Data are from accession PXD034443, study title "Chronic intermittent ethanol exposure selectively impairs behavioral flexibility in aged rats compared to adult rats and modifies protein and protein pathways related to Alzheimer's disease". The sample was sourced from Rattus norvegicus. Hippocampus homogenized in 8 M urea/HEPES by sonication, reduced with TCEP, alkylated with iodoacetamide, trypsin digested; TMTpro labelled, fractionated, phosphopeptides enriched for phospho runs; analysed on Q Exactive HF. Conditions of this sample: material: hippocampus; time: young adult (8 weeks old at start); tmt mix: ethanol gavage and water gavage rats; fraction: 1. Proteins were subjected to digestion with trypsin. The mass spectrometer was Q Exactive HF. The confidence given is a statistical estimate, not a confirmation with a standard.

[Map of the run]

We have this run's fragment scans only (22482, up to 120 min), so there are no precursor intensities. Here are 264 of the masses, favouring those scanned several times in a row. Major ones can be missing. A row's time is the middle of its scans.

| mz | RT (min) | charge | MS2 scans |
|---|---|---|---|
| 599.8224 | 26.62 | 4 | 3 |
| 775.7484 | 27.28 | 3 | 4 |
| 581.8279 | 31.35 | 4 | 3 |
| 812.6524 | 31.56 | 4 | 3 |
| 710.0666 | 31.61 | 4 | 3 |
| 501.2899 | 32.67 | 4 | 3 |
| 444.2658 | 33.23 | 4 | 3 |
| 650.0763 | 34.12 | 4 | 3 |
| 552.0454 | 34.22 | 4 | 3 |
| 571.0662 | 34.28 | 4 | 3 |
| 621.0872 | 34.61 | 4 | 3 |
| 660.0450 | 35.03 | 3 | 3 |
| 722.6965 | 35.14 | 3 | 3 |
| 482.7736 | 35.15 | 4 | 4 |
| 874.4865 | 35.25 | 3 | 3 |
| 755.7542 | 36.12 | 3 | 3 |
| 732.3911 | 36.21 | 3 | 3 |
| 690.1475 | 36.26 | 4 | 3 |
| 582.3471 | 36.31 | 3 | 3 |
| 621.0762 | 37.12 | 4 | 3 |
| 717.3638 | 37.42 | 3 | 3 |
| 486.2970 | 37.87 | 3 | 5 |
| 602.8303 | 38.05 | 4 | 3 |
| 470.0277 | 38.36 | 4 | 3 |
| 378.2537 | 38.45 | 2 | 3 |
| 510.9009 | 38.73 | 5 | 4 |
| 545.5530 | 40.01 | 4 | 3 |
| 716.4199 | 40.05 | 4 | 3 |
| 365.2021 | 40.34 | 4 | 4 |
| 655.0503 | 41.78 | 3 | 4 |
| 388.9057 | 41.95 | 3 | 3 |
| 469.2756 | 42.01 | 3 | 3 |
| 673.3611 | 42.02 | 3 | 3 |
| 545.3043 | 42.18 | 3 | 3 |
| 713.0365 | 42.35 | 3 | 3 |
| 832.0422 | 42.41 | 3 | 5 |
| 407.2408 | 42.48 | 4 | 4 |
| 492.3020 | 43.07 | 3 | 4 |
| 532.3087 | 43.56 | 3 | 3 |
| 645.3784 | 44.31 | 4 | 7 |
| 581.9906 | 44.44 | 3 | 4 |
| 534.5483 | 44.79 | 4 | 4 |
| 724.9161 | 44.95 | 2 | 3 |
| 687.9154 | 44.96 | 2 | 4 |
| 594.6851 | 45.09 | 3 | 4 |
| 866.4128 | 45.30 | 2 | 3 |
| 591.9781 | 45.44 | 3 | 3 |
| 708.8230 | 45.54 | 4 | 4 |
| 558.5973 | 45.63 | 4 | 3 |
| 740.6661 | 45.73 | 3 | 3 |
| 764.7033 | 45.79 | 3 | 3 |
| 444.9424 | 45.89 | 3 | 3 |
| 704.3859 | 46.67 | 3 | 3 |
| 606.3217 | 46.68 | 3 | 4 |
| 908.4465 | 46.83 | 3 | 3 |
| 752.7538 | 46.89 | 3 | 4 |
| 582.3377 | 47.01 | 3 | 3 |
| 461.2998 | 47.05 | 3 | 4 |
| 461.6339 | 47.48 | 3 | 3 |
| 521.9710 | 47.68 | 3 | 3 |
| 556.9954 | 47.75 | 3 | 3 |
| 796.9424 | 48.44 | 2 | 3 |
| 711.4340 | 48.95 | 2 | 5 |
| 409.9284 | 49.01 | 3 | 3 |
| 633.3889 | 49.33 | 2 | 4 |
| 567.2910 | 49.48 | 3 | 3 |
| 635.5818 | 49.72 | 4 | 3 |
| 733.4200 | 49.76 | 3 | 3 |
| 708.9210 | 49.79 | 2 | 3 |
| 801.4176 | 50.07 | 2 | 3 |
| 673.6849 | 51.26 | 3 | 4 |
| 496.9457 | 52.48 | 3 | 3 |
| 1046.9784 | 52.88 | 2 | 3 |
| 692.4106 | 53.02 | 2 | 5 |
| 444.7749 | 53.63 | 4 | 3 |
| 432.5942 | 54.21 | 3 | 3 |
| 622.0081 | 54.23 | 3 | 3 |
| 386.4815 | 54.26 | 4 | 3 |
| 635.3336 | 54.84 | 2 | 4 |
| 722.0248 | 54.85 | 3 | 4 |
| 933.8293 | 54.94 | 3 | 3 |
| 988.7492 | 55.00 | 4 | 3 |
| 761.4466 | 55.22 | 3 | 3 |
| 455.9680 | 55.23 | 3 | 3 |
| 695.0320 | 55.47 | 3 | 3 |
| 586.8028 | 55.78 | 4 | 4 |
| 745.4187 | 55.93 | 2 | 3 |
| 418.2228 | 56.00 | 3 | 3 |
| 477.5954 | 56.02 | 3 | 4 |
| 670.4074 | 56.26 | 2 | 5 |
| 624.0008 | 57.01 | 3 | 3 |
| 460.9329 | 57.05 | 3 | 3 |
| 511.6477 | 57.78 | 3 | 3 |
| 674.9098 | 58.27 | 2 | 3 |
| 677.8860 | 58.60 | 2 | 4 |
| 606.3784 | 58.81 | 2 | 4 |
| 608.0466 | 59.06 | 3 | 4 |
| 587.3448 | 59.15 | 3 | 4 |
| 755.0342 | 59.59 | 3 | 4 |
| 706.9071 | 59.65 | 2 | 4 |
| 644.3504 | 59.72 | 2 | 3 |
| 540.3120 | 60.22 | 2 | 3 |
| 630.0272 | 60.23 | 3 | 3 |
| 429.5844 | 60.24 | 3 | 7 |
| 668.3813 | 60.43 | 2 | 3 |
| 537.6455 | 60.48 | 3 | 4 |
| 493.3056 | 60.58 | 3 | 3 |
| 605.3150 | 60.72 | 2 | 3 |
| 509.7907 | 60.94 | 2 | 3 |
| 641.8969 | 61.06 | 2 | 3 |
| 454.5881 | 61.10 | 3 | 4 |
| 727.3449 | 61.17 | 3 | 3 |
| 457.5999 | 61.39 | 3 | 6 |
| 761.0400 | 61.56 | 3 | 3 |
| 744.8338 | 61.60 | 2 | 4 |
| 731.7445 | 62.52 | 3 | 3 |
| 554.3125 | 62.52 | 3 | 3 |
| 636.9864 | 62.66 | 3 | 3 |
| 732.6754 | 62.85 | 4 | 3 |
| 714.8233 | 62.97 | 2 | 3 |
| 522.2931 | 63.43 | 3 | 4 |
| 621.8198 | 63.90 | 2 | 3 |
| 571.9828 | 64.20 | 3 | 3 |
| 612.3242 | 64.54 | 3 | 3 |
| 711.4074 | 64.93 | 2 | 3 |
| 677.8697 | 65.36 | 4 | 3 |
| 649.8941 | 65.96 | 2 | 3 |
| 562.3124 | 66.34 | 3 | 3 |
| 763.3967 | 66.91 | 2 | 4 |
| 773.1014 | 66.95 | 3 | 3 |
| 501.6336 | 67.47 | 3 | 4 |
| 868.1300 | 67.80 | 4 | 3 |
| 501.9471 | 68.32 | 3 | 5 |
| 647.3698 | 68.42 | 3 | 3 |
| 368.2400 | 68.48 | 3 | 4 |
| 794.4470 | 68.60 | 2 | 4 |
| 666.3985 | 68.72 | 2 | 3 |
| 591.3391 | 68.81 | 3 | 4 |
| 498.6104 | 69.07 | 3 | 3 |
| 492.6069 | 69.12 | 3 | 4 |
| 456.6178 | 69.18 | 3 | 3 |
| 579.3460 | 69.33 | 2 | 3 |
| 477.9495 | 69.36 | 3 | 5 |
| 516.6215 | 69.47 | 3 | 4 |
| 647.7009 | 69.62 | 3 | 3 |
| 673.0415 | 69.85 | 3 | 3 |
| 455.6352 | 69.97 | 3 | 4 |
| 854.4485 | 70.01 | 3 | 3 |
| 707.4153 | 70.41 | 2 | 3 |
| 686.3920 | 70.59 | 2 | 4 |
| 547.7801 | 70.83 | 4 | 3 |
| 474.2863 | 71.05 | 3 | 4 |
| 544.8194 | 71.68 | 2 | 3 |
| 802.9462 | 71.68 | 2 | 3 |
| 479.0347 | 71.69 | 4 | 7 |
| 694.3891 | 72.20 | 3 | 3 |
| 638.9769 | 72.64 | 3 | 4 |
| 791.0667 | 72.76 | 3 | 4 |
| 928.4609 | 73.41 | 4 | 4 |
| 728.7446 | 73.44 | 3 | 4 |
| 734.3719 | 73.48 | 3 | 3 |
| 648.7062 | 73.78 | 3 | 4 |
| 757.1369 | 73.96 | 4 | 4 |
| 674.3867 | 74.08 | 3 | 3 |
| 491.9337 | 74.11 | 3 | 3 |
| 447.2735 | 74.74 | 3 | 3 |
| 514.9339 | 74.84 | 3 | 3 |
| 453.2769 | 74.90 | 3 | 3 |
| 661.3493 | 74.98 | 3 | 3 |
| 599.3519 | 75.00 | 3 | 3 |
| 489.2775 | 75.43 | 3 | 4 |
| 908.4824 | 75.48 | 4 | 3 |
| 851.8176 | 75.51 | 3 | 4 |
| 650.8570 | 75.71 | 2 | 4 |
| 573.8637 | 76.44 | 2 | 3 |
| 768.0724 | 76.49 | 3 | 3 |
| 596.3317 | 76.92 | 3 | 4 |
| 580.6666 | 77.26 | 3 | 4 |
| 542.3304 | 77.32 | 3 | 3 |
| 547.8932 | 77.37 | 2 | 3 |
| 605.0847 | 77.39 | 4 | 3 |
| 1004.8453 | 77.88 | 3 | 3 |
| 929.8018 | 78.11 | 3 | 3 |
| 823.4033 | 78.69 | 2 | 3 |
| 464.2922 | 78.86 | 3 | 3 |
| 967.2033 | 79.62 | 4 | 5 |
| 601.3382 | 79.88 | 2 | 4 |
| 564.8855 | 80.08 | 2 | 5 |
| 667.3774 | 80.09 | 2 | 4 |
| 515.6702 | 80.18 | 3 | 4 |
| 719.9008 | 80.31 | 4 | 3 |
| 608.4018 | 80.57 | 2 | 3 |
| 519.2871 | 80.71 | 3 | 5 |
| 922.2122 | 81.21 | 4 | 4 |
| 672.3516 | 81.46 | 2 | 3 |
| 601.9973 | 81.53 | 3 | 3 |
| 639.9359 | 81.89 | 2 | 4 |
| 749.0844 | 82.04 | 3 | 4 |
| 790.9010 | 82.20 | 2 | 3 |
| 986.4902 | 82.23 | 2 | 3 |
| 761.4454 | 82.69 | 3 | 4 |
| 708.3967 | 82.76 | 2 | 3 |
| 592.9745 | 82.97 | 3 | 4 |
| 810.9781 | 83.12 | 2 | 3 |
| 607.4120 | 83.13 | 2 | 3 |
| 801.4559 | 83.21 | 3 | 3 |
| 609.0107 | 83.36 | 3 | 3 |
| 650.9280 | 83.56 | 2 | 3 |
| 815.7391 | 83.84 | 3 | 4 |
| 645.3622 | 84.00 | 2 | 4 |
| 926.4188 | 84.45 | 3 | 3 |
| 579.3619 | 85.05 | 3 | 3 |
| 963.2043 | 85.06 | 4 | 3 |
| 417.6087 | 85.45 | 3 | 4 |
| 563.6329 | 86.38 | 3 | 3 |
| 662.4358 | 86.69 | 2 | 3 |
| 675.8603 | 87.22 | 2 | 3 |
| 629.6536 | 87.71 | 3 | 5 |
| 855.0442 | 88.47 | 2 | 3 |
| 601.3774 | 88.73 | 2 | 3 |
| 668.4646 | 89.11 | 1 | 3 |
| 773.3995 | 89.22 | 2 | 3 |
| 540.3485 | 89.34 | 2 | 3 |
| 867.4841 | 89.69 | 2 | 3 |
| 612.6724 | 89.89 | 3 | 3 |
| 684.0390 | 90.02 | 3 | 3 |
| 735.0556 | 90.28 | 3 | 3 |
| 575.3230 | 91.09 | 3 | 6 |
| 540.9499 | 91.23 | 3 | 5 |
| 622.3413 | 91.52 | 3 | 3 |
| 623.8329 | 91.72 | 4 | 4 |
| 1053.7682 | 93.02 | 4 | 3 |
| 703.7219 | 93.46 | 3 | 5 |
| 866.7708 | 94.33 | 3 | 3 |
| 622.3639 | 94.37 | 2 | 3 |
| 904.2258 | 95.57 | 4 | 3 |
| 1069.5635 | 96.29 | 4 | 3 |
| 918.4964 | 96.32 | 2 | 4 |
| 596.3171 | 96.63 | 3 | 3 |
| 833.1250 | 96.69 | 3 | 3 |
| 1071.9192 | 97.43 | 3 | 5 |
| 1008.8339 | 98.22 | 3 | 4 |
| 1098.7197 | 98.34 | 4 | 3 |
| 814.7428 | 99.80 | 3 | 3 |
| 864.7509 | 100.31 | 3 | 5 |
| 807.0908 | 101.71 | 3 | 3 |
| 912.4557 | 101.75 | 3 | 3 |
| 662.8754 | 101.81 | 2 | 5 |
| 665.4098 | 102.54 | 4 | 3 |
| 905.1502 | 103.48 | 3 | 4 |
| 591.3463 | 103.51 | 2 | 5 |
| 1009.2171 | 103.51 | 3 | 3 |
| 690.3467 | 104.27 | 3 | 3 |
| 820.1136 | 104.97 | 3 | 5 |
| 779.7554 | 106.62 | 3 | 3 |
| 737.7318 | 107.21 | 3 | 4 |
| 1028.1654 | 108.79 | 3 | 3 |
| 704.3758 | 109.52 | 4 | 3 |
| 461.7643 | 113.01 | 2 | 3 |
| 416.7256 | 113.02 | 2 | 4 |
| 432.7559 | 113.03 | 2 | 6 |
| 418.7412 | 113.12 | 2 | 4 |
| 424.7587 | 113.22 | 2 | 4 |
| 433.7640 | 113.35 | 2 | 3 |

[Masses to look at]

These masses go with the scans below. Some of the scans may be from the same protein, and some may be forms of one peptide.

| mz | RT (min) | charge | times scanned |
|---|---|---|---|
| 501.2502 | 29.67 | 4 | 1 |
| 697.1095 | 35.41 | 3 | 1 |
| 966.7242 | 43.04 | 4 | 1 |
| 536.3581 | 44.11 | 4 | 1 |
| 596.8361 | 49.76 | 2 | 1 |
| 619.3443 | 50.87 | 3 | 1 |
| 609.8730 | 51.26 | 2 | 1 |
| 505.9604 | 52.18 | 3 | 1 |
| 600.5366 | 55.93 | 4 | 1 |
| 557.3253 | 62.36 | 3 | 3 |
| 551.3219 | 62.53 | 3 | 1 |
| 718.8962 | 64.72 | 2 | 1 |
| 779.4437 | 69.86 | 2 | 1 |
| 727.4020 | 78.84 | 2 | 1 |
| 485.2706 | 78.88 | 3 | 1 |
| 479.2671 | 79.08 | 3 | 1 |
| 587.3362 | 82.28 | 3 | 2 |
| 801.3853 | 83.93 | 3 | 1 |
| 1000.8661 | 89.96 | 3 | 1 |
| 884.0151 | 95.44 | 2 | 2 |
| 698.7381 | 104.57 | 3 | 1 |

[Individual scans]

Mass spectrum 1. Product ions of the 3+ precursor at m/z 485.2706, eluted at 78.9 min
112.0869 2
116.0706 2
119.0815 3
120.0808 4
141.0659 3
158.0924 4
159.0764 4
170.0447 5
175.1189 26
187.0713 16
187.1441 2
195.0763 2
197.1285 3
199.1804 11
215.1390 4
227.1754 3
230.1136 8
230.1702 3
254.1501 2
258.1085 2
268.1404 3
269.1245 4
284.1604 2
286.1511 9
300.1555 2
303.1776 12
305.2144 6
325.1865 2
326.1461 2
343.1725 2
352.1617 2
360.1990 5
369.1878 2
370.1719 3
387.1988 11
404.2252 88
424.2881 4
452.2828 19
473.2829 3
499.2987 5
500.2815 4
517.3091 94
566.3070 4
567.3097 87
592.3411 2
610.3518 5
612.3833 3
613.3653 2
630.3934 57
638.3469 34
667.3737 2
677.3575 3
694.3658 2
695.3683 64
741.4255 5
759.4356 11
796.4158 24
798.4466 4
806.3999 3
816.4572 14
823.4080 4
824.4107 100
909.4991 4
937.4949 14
Interpretation: [TMTpro]-FDAGELITQR, almost certain, 99%
Peaks accounted for:
112.0869,imm R-NH3
120.0808,imm F
158.0924,y1-NH3
159.0764,internal DA-CO
175.1189,y1
187.0713,internal DA
187.1441,internal IT-CO
197.1285,internal IT-H2O
199.1804,internal LI-CO
215.1390,internal IT
227.1754,internal LI
230.1136,internal TQ
258.1085,internal AGE
286.1511,y2-NH3
300.1555,internal GEL
303.1776,y2
305.2144,cleaved tag
387.1988,y3-NH3
404.2252,y3
424.2881,a1
452.2828,b1
499.2987,y4-H2O
500.2815,y4-NH3
517.3091,y4
567.3097,b2
610.3518,a3
612.3833,y5-H2O
613.3653,y5-NH3
630.3934,y5
638.3469,b3
667.3737,a4
677.3575,b4-H2O
695.3683,b4
741.4255,y6-H2O
759.4356,y6
796.4158,a5
798.4466,y7-H2O
806.3999,b5-H2O
816.4572,y7
824.4107,b5
909.4991,a6
937.4949,b6

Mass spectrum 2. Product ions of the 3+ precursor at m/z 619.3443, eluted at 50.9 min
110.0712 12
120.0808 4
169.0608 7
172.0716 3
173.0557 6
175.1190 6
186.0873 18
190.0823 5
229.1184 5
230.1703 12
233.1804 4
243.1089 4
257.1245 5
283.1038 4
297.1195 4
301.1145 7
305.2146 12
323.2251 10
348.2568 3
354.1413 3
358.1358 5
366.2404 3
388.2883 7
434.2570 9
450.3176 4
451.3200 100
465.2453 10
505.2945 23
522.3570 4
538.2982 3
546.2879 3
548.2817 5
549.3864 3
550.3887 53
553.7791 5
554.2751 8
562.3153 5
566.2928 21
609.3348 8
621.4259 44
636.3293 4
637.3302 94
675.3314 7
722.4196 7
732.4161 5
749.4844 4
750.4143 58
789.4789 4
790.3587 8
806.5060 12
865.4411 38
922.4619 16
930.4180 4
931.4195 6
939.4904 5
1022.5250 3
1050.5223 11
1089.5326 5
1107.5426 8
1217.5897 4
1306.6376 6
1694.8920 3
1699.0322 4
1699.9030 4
Interpretation: [TMTpro]-C[Carbamidomethyl]TAIN[Deamidated]GQGQAVK[TMTpro], almost certain, 99%
Peaks accounted for:
173.0557,internal N[Deamidated]G
186.0873,internal GQ
229.1184,internal IN[Deamidated]
243.1089,internal GQG
257.1245,internal GQA
301.1145,internal N[Deamidated]GQ
305.2146,cleaved tag
358.1358,internal N[Deamidated]GQG
451.3200,y1
465.2453,b1
538.2982,a2
548.2817,b2-H2O
550.3887,y2
566.2928,b2
609.3348,a3
621.4259,y3
637.3302,b3
722.4196,a4
749.4844,y4
750.4143,b4
789.4789,y5-NH3
806.5060,y5
865.4411,b5
922.4619,b6
1022.5250,a7
1050.5223,b7
1089.5326,b8-H2O
1107.5426,b8
1217.5897,b9-H2O
1306.6376,b10

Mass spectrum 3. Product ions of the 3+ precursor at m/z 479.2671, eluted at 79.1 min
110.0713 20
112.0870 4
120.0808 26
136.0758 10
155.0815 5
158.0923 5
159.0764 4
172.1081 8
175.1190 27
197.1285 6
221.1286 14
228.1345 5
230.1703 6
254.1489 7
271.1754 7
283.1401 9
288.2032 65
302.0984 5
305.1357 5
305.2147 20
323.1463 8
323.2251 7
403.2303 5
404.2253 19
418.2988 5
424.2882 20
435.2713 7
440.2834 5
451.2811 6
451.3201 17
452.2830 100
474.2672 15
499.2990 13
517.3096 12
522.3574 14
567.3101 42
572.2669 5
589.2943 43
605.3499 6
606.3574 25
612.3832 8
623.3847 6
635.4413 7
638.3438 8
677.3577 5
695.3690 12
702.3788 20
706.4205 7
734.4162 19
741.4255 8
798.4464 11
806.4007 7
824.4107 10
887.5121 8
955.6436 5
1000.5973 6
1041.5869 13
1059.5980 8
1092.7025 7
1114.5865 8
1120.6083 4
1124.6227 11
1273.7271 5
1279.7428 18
Interpretation: [TMTpro]-FDAGELIT[Dehydrated]QR, less likely, 30% or [TMTpro]-FDAGE[Dehydrated]LITQR, less likely, 25%
Peaks accounted for, assuming the first:
112.0870,imm R-NH3
120.0808,imm F
158.0923,y1-NH3
175.1190,y1
305.2147,cleaved tag
424.2882,a1
452.2830,b1
499.2990,y4
567.3101,b2
612.3832,y5
638.3438,b3
677.3577,b4-H2O
695.3690,b4
741.4255,y6
798.4464,y7
806.4007,b5-H2O
824.4107,b5

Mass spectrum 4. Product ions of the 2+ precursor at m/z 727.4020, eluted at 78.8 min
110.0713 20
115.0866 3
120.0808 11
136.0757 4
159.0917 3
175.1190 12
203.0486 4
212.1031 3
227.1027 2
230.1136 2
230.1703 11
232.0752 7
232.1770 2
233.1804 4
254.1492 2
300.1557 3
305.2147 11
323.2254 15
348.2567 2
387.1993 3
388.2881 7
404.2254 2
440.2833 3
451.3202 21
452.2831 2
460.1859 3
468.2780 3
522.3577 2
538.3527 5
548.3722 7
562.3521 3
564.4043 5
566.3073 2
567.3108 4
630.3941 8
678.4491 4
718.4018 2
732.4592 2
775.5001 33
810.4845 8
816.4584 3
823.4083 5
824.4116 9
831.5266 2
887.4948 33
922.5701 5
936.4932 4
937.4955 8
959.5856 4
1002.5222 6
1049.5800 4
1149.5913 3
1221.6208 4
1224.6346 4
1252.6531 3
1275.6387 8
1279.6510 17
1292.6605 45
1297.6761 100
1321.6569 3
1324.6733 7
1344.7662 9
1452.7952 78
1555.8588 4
Same neutral mass as scan 1, in a different charge state and at about the same time. The peaks in common include scan 1's b1, b2, b5, b6, y1, y3, y5 and y7.
Interpretation: [TMTpro]-FDAGELITQR, almost certain, 99%
Peaks accounted for:
120.0808,imm F
175.1190,y1
305.2147,cleaved tag
387.1993,y3-NH3
404.2254,y3
452.2831,b1
567.3108,b2
630.3941,y5
718.4018,precursor-H2O(2+)
816.4584,y7
824.4116,b5
887.4948,y8
937.4955,b6
1002.5222,y9

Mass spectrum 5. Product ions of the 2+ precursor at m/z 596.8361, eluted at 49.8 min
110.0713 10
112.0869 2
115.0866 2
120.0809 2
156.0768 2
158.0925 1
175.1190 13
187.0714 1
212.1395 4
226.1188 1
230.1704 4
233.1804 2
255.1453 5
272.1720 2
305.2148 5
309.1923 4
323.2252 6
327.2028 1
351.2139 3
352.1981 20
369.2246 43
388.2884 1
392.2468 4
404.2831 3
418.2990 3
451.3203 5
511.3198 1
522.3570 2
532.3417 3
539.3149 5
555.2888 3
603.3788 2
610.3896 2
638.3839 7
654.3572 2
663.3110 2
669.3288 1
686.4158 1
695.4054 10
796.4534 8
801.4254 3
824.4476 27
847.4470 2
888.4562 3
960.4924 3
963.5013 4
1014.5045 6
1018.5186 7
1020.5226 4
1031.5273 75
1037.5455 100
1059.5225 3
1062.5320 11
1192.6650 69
Interpretation: [TMTpro]-SFVGEPPR, almost certain, 99%
Peaks accounted for:
112.0869,imm R-NH3
120.0809,imm F
158.0925,y1-NH3
175.1190,y1
255.1453,y2-NH3
272.1720,y2
305.2148,cleaved tag
351.2139,y3-H2O
352.1981,y3-NH3
369.2246,y3
392.2468,b1
511.3198,a2
539.3149,b2
555.2888,y5
610.3896,a3
638.3839,b3
654.3572,y6
695.4054,b4
796.4534,a5
801.4254,y7
824.4476,b5
1192.6650,precursor

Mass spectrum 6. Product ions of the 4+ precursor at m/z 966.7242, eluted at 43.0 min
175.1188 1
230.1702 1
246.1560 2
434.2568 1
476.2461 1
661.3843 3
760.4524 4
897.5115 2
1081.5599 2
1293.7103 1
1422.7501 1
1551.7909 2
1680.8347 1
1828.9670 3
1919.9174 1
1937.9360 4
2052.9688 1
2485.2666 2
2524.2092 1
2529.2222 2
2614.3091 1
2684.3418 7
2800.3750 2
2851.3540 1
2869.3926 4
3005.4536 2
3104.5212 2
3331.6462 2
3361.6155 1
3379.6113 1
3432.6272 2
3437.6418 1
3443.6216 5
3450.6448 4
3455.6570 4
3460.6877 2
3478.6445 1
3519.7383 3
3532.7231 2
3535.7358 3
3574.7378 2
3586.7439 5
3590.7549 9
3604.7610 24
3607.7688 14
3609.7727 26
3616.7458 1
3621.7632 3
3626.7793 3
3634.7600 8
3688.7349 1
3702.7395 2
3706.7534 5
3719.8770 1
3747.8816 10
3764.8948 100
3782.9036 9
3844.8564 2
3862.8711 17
Interpretation: [TMTpro]-EAGVVHS[Phospho]DAEK[TMTpro]DQEEEEQK[TMTpro]QETEAR, highly likely, 90%
Peaks accounted for:
175.1188,y1
246.1560,y2
434.2568,b1
476.2461,y4
661.3843,b4
760.4524,b5
897.5115,b6
1081.5599,b8-H3PO4
1293.7103,y8
1422.7501,y9
1551.7909,y10
1680.8347,y11
1828.9670,b12-H3PO4
1919.9174,y13-H2O
1937.9360,y13
2052.9688,y14
2485.2666,y15
2614.3091,y16
2800.3750,y18
2869.3926,y19-H3PO4

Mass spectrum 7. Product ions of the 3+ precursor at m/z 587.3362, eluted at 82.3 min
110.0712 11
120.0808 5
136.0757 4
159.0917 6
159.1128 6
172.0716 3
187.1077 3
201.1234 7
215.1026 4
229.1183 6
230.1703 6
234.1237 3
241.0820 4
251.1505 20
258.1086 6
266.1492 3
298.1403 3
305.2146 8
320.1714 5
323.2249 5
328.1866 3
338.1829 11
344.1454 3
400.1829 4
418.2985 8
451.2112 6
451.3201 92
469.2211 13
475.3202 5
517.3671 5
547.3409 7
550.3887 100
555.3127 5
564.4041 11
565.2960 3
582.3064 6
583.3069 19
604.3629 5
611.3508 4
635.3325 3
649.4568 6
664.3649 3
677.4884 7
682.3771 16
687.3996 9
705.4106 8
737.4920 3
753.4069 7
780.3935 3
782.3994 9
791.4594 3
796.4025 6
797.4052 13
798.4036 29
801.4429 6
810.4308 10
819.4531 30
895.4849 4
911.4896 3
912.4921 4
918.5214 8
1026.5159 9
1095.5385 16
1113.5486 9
Interpretation: LHSMIVDLDSVVK[TMTpro], almost certain, 99%
Peaks accounted for:
110.0712,imm H
159.1128,internal SV-CO
187.1077,internal SV
201.1234,internal DL-CO
215.1026,internal VD
229.1183,internal DL
251.1505,b2
305.2146,cleaved tag
320.1714,b3-H2O
328.1866,internal IVD
338.1829,b3
344.1454,internal DLD
451.2112,b4-H2O
451.3201,y1
469.2211,b4
550.3887,y2
582.3064,b5
649.4568,y3
796.4025,b7

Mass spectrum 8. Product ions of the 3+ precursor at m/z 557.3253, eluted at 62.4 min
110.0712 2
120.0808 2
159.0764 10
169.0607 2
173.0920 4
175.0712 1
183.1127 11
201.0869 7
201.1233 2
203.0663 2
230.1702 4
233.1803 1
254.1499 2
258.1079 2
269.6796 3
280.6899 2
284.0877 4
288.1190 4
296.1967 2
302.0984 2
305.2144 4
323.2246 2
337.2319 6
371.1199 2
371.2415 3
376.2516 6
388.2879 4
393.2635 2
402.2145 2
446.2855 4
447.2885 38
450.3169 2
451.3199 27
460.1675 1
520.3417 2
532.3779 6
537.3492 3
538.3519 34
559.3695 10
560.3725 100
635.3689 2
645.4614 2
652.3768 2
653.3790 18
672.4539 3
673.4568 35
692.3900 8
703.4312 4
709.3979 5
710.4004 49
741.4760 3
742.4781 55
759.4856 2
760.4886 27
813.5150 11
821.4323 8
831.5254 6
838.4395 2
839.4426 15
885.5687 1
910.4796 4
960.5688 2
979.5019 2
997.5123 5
Interpretation: [TMTpro]-AAIISAEGDSK[TMTpro], almost certain, 99%
Peaks accounted for:
159.0764,internal SA
173.0920,internal AE-CO
175.0712,internal DS-CO
183.1127,internal IS-H2O
201.0869,internal AE
201.1233,internal IS
203.0663,internal DS
258.1079,internal AEG
269.6796,y2(2+)
284.0877,internal EGD-H2O
288.1190,internal SAE
302.0984,internal EGD
305.2144,cleaved tag
376.2516,b1
447.2885,b2
451.3199,y1
520.3417,y2-H2O
532.3779,a3
538.3519,y2
560.3725,b3
635.3689,y3-H2O
645.4614,a4
653.3790,y3
673.4568,b4
692.3900,y4-H2O
710.4004,y4
742.4781,b5-H2O
760.4886,b5
813.5150,b6-H2O
821.4323,y5-H2O
831.5254,b6
839.4426,y5
910.4796,y6
960.5688,b7
979.5019,y7-H2O
997.5123,y7

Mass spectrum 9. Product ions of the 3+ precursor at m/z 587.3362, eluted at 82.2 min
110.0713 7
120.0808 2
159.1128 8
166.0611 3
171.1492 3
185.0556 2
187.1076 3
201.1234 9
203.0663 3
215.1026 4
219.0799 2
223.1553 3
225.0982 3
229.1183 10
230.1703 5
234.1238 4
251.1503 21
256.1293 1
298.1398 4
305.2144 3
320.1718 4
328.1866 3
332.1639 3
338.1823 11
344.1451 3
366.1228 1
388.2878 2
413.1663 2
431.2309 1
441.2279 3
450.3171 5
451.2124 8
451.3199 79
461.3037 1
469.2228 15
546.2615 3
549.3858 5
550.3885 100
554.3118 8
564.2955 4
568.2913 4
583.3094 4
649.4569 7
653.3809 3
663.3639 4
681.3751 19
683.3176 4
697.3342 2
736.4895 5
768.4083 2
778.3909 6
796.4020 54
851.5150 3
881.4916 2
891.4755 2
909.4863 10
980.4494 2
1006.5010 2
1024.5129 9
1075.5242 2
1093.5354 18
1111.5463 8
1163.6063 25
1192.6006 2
Same precursor as scan 7 and at about the same time. Recurring here: that scan's b2, b3, b4, b7, y1, y2 and y3.
Interpretation: LHSMIVDLDSVVK[TMTpro], almost certain, 99%
Peaks accounted for:
110.0713,imm H
159.1128,internal SV-CO
185.0556,internal DS-H2O
187.1076,internal SV
201.1234,internal DL-CO
203.0663,internal DS
215.1026,internal VD
219.0799,internal SM
223.1553,a2
225.0982,internal HS
229.1183,internal DL
251.1503,b2
305.2144,cleaved tag
320.1718,b3-H2O
328.1866,internal IVD
332.1639,internal SMI
338.1823,b3
344.1451,internal DLD
431.2309,internal SMIV
441.2279,a4
451.2124,b4-H2O
451.3199,y1
469.2228,b4
550.3885,y2
564.2955,b5-H2O
649.4569,y3
653.3809,a6
663.3639,b6-H2O
681.3751,b6
736.4895,y4
768.4083,a7
778.3909,b7-H2O
796.4020,b7
851.5150,y5
881.4916,a8
891.4755,b8-H2O
909.4863,b8
1006.5010,b9-H2O
1024.5129,b9
1093.5354,b10-H2O
1111.5463,b10
1192.6006,b11-H2O

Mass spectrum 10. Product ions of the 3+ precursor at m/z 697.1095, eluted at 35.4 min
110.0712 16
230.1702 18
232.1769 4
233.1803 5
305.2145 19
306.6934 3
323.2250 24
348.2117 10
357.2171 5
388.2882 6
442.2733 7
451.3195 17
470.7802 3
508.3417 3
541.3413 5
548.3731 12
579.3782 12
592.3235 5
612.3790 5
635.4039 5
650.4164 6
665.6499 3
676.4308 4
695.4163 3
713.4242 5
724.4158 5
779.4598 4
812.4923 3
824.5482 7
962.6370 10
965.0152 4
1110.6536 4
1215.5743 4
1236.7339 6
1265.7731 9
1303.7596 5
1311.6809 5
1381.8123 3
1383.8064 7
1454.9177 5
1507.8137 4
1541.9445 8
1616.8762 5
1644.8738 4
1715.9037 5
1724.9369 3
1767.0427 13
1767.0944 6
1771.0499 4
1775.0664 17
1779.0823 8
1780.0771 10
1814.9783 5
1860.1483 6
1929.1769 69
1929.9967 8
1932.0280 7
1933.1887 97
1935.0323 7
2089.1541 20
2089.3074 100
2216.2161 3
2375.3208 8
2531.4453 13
Interpretation: not identified

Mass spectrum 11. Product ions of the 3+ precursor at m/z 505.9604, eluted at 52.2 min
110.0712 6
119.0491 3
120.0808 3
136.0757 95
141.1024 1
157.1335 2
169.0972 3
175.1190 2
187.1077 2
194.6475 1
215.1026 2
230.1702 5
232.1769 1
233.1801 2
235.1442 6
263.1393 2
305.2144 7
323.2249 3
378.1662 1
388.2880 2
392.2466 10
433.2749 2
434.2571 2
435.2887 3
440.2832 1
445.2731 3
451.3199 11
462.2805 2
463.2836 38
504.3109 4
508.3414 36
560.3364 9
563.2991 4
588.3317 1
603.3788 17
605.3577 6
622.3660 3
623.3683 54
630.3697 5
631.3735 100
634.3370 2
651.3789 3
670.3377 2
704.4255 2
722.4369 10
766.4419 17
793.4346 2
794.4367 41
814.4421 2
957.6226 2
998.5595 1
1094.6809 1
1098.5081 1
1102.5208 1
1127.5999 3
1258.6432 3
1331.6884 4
Interpretation: [TMTpro]-SAPAYVDGK[TMTpro], almost certain, 99%
Peaks accounted for:
136.0757,imm Y
141.1024,internal AP-CO
169.0972,internal AP
187.1077,internal VD-CO
215.1026,internal VD
235.1442,internal YV-CO
263.1393,internal YV
305.2144,cleaved tag
378.1662,internal YVD
392.2466,b1
435.2887,a2
445.2731,b2-H2O
451.3199,y1
463.2836,b2
508.3414,y2
560.3364,b3
603.3788,a4
605.3577,y3-H2O
623.3683,y3
631.3735,b4
704.4255,y4-H2O
722.4369,y4
766.4419,a5
794.4367,b5

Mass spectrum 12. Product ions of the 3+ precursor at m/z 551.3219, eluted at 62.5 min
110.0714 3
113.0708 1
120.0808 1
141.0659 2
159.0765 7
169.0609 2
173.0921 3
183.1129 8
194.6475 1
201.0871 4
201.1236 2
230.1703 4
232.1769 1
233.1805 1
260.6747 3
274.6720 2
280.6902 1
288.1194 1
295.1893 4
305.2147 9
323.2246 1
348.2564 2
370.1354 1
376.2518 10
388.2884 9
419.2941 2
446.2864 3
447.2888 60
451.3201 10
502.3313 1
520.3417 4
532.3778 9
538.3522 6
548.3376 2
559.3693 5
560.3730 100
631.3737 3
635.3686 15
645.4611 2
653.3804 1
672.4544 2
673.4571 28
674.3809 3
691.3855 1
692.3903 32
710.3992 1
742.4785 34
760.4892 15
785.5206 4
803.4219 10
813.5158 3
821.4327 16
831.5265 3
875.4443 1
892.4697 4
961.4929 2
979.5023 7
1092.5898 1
Interpretation: no confident match

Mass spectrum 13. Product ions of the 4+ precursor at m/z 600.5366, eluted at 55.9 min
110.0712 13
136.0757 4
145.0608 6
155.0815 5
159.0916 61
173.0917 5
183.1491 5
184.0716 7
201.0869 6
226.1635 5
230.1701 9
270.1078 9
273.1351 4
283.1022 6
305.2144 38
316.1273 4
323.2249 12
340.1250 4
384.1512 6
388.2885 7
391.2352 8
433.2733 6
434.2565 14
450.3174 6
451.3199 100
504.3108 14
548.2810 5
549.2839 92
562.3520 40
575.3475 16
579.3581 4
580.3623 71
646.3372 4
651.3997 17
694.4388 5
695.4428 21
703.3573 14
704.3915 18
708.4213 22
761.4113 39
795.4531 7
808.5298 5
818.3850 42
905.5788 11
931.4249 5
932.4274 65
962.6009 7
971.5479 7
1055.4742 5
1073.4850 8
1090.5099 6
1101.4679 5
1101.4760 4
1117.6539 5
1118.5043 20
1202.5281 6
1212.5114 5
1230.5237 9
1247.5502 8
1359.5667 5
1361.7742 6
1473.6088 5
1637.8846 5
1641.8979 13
Interpretation: [TMTpro]-EDPGDNWEEGGGGSGAEK[TMTpro], almost certain, 99%
Peaks accounted for:
145.0608,internal GS
155.0815,internal PG
159.0916,imm W
173.0917,internal AE-CO
201.0869,internal AE
226.1635,y1(2+)
270.1078,internal DPG
305.2144,cleaved tag
316.1273,internal WE
384.1512,internal PGDN
434.2565,b1
451.3199,y1
549.2839,b2
562.3520,y2-H2O
580.3623,y2
646.3372,b3
651.3997,y3
703.3573,b4
708.4213,y4
795.4531,y5
818.3850,b5
932.4274,b6
1090.5099,a7
1101.4760,b7-NH3
1118.5043,b7
1230.5237,b8-NH3
1247.5502,b8
1359.5667,b9-NH3
1473.6088,b11-NH3

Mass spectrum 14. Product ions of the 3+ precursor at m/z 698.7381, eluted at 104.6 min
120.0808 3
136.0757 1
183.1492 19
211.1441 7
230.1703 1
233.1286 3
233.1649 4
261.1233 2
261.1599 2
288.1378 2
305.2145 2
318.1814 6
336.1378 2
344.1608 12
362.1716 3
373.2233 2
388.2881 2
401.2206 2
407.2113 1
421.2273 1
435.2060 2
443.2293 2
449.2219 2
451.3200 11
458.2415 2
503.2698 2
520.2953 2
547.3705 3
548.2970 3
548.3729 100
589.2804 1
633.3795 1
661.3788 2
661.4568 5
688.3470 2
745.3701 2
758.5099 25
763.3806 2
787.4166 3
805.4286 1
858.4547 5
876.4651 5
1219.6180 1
Interpretation: LFGMVLGSAPYTVPLPK[TMTpro], almost certain, 99%
Peaks accounted for:
120.0808,imm F
136.0757,imm Y
183.1492,internal PL-CO
211.1441,internal PL
233.1286,internal PY-CO
233.1649,a2
261.1233,internal PY
261.1599,b2
288.1378,internal GMV
305.2145,cleaved tag
318.1814,b3
336.1378,internal FGM
344.1608,internal PYT-H2O
362.1716,internal PYT
401.2206,internal GMVL
421.2273,a4
435.2060,internal FGMV
449.2219,b4
451.3200,y1
548.3729,y2
633.3795,a6
661.3788,b6
661.4568,y3
758.5099,y4
787.4166,b8-H2O
805.4286,b8
858.4547,b9-H2O
876.4651,b9
1219.6180,b12-H2O

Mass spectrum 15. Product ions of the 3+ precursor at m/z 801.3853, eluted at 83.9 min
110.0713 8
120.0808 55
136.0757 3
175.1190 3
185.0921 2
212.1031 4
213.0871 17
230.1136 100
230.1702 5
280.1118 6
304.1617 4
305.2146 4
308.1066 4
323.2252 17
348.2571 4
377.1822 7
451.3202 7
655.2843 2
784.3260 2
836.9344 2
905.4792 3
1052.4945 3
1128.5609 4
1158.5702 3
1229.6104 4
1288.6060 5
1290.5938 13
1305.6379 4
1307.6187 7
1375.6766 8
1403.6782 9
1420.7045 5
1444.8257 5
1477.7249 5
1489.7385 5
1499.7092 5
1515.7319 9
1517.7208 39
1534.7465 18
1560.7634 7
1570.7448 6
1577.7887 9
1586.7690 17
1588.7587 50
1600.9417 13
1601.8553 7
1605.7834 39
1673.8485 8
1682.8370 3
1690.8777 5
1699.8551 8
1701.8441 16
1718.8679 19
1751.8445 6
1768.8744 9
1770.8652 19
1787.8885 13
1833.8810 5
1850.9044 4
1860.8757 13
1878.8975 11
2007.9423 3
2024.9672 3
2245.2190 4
Interpretation: no peptide assigned

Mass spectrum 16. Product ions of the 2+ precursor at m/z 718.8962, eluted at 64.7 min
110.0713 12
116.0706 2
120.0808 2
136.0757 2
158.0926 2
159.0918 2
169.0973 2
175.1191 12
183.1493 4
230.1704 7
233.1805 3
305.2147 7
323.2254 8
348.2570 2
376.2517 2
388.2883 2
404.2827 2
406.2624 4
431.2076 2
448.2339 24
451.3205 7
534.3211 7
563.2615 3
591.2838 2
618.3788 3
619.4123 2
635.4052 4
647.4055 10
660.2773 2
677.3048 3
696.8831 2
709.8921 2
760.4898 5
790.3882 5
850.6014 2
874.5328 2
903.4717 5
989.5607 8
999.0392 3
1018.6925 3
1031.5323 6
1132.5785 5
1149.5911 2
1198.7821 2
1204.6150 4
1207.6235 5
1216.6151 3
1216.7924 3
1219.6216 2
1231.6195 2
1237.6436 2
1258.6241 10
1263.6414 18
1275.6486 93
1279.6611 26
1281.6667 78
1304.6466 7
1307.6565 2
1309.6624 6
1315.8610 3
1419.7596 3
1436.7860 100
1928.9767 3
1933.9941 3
Interpretation: [TMTpro]-TQILNDC[Carbamidomethyl]LR, almost certain, 99%
Peaks accounted for:
158.0926,y1-NH3
175.1191,y1
305.2147,cleaved tag
406.2624,b1
431.2076,y3-NH3
448.2339,y3
534.3211,b2
563.2615,y4
619.4123,a3
647.4055,b3
660.2773,y5-NH3
677.3048,y5
709.8921,precursor-H2O(2+)
760.4898,b4
790.3882,y6
874.5328,b5
903.4717,y7
989.5607,b6
1031.5323,y8
1149.5911,b7
1436.7860,precursor

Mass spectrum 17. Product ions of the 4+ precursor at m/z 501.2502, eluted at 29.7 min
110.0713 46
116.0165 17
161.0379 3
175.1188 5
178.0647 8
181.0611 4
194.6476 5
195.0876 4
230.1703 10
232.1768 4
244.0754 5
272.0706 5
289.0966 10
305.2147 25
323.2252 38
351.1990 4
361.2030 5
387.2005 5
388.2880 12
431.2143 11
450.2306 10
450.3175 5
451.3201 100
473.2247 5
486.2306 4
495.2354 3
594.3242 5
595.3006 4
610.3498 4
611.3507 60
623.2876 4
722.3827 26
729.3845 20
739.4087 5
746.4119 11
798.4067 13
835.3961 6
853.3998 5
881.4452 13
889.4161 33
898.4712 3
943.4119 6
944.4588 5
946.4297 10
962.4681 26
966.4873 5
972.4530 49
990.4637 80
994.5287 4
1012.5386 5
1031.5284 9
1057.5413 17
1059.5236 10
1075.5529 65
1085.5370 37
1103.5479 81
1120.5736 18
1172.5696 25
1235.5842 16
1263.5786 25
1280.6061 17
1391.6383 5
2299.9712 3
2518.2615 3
Interpretation: [TMTpro]-HGTEC[Carbamidomethyl]TLC[Carbamidomethyl]QC[Carbamidomethyl]K[TMTpro], almost certain, 99%
Peaks accounted for:
110.0713,imm H
289.0966,internal C[Carbamidomethyl]Q
305.2147,cleaved tag
451.3201,y1
594.3242,y2-NH3
611.3507,y2
623.2876,b8-H2O(2+)
722.3827,y3-NH3
729.3845,b4
739.4087,y3
889.4161,b5
962.4681,a6
972.4530,b6-H2O
990.4637,b6
1075.5529,a7
1085.5370,b7-H2O
1103.5479,b7
1235.5842,a8
1263.5786,b8
1391.6383,b9

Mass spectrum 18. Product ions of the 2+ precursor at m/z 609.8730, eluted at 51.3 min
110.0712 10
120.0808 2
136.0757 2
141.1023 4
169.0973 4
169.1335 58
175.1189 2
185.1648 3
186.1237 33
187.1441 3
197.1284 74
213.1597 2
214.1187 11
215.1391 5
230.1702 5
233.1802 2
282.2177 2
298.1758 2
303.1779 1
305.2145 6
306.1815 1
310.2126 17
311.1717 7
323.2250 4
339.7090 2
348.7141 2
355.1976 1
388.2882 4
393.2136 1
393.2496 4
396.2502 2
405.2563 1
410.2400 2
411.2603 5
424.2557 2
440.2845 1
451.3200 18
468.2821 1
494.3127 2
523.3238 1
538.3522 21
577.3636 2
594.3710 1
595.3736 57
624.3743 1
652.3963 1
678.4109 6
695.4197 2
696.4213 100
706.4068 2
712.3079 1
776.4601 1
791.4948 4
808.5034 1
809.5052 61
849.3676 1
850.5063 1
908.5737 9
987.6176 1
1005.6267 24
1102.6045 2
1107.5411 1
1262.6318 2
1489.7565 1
Interpretation: NVPVITGSK[TMTpro], almost certain, 99%
Peaks accounted for:
169.1335,internal VP-CO
185.1648,internal VI-CO
186.1237,a2
187.1441,internal IT-CO
197.1284,internal VP
213.1597,internal VI
214.1187,b2
215.1391,internal IT
305.2145,cleaved tag
310.2126,internal PVI
311.1717,b3
339.7090,y4-H2O(2+)
348.7141,y4(2+)
393.2136,b4-NH3
396.2502,y5-H2O(2+)
405.2563,y5(2+)
410.2400,b4
411.2603,internal PVIT
451.3200,y1
468.2821,internal PVITG
494.3127,y7-H2O(2+)
523.3238,b5
538.3522,y2
577.3636,y3-H2O
595.3736,y3
624.3743,b6
678.4109,y4-H2O
696.4213,y4
791.4948,y5-H2O
809.5052,y5
908.5737,y6
987.6176,y7-H2O
1005.6267,y7

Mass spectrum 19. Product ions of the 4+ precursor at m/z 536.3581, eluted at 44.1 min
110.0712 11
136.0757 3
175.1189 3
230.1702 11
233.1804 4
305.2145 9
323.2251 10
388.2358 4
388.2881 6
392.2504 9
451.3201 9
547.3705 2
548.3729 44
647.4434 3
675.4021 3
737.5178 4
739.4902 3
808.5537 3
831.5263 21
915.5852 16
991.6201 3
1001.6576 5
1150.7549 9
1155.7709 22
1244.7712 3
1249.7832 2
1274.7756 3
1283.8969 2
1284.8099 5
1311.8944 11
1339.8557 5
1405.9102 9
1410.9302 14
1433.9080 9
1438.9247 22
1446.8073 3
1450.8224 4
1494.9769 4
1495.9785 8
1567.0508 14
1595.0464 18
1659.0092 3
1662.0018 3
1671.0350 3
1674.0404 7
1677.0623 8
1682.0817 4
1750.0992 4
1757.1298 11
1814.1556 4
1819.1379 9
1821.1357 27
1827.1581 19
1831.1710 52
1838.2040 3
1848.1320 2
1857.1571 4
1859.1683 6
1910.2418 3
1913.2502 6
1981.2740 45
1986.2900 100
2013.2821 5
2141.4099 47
Interpretation: [TMTpro]-K[TMTpro]AAK[TMTpro]PSVPK[TMTpro], almost certain, 99%
Peaks accounted for:
305.2145,cleaved tag
451.3201,y1
548.3729,y2
647.4434,y3
737.5178,b1
739.4902,b6-H2O(2+)
808.5537,b2
831.5263,y5
1283.8969,a4
1311.8944,b4
1405.9102,y8
1495.9785,b6
1567.0508,a7
1595.0464,b7

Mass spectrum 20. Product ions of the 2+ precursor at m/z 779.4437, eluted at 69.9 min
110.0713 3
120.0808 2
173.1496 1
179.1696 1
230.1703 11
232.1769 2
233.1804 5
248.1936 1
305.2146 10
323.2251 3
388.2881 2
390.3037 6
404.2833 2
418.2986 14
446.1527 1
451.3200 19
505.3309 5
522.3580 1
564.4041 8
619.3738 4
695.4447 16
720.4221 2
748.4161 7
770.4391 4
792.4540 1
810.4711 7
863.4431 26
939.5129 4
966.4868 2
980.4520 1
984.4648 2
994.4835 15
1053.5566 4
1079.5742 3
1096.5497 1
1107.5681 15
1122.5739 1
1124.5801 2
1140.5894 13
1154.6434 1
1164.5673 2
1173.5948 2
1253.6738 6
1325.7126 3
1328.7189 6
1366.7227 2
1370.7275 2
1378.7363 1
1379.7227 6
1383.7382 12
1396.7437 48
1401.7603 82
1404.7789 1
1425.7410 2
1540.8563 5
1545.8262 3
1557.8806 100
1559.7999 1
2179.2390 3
Interpretation: [TMTpro]-LSNEDMLK[TMTpro], almost certain, 99%
Peaks accounted for:
305.2146,cleaved tag
390.3037,a1
418.2986,b1
446.1527,internal SNED
451.3200,y1
505.3309,b2
564.4041,y2
619.3738,b3
695.4447,y3
720.4221,a4
748.4161,b4
770.4391,precursor-H2O(2+)
792.4540,y4-H2O
810.4711,y4
863.4431,b5
939.5129,y5
966.4868,a6
994.4835,b6
1053.5566,y6
1079.5742,a7
1107.5681,b7
1122.5739,y7-H2O
1140.5894,y7
1557.8806,precursor

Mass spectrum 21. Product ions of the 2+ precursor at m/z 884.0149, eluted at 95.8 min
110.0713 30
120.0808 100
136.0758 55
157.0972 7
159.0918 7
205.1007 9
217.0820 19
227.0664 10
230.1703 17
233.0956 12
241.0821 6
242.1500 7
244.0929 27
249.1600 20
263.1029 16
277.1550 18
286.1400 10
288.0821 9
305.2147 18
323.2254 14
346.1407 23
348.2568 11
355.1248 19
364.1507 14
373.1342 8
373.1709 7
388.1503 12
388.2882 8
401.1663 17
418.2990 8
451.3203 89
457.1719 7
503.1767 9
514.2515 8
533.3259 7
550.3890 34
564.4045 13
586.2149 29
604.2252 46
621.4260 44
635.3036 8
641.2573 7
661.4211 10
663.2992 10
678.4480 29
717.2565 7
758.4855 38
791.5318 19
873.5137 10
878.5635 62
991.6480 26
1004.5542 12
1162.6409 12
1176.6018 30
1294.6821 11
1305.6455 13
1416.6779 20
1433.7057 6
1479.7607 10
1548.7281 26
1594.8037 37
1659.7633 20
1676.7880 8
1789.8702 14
Interpretation: none found

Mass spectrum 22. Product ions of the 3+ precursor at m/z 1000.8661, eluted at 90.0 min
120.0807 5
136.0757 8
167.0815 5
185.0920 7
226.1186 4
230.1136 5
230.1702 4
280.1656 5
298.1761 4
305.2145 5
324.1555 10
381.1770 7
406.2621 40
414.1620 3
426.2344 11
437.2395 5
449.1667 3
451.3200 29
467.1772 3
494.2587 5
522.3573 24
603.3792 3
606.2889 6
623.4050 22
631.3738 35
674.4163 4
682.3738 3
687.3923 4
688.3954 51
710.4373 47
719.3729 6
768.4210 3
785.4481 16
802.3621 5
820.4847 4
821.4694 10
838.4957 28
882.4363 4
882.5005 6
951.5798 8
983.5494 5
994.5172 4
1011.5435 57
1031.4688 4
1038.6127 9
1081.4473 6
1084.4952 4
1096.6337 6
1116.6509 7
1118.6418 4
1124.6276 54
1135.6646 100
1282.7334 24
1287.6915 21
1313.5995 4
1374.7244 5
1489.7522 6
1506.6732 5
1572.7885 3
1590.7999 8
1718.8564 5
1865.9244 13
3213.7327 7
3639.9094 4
Interpretation: [TMTpro]-TPQGPPEIYSDTQFPSLQSTAK[TMTpro], almost certain, 99%
Peaks accounted for:
120.0807,imm F
136.0757,imm Y
167.0815,internal PS-H2O
185.0920,internal PS
226.1186,internal PQ
230.1136,internal TQ
280.1656,internal PSL-H2O
298.1761,internal PSL
305.2145,cleaved tag
324.1555,internal PPE
381.1770,internal GPPE
406.2621,b1
426.2344,internal PSLQ
437.2395,internal PPEI
451.3200,y1
467.1772,internal YSDT
522.3573,y2
603.3792,a3
606.2889,internal PQGPPE
623.4050,y3
631.3738,b3
688.3954,b4
710.4373,y4
768.4210,b5-NH3
785.4481,b5
820.4847,y5-H2O
821.4694,y5-NH3
838.4957,y5
882.5005,b6
951.5798,y6
983.5494,a7
994.5172,b7-NH3
1011.5435,b7
1038.6127,y7
1096.6337,a8
1118.6418,y8-NH3
1124.6276,b8
1135.6646,y8
1282.7334,y9
1287.6915,b9
1374.7244,b10
1489.7522,b11
1572.7885,b12-H2O
1590.7999,b12
1718.8564,b13
1865.9244,b14

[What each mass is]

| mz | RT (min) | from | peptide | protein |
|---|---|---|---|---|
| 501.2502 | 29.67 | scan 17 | [TMTpro]-HGTEC[Carbamidomethyl]TLC[Carbamidomethyl]QC[Carbamidomethyl]K[TMTpro] | Nell2 |
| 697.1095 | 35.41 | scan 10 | no label | - |
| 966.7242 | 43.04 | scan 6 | [TMTpro]-EAGVVHS[Phospho]DAEK[TMTpro]DQEEEEQK[TMTpro]QETEAR | Pnn |
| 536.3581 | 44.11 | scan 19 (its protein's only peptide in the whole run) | [TMTpro]-K[TMTpro]AAK[TMTpro]PSVPK[TMTpro] | H1f10 (rests on one peptide) |
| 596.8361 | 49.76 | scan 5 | [TMTpro]-SFVGEPPR | Icam5 |
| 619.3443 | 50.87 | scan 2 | [TMTpro]-C[Carbamidomethyl]TAIN[Deamidated]GQGQAVK[TMTpro] | Icam5 |
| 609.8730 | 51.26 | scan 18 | NVPVITGSK[TMTpro] | Phb1 |
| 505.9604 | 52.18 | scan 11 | [TMTpro]-SAPAYVDGK[TMTpro] | Nell2 |
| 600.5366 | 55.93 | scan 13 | [TMTpro]-EDPGDNWEEGGGGSGAEK[TMTpro] | Cdv3 |
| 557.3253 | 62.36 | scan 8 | [TMTpro]-AAIISAEGDSK[TMTpro] | Phb1 |
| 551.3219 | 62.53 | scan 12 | no label | - |
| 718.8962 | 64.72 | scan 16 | [TMTpro]-TQILNDC[Carbamidomethyl]LR | Dock9 |
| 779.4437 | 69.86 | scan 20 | [TMTpro]-LSNEDMLK[TMTpro] | Dock9 |
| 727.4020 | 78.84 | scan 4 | [TMTpro]-FDAGELITQR | Phb1 |
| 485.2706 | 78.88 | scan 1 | [TMTpro]-FDAGELITQR | Phb1 |
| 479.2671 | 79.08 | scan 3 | [TMTpro]-FDAGELIT[Dehydrated]QR (only a guess) | Phb1, if the peptide is right |
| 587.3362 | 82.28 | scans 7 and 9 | LHSMIVDLDSVVK[TMTpro] | Immt |
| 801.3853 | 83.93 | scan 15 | no label | - |
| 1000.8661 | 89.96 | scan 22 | [TMTpro]-TPQGPPEIYSDTQFPSLQSTAK[TMTpro] | Cdv3 |
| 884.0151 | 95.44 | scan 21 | no label | - |
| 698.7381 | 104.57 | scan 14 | LFGMVLGSAPYTVPLPK[TMTpro] | Immt |

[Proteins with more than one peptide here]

- Scans 1, 4, 8 and 18: 3 peptides of Prohibitin 1 (Phb1, P67779). These scans cover residues 75-83, 134-143 and 209-219 of its 272 residues. Scan 3 may belong here too.
- Scans 2 and 5: 2 peptides of Intercellular adhesion molecule 5 (Icam5, D4A435). These scans cover residues 168-175 and 470-481 of its 917 residues.
- Scans 7, 9 and 14: 2 peptides of MICOS complex subunit Mic60 (Immt, Q3KR86). These scans cover residues 85-101 and 283-295 of its 609 residues.
- Scans 11 and 17: 2 peptides of Protein kinase C-binding protein NELL2 (Nell2, Q62918). These scans cover residues 320-328 and 793-803 of its 819 residues.
- Scans 13 and 22: 2 peptides of Protein CDV3 homolog (Cdv3, Q5XIM5). These scans cover residues 142-159 and 205-226 of its 236 residues.
- Scans 16 and 20: 2 peptides of Dedicator of cytokinesis 9 (Dock9, F1LSM8). These scans cover residues 62-70 and 554-561 of its 2116 residues.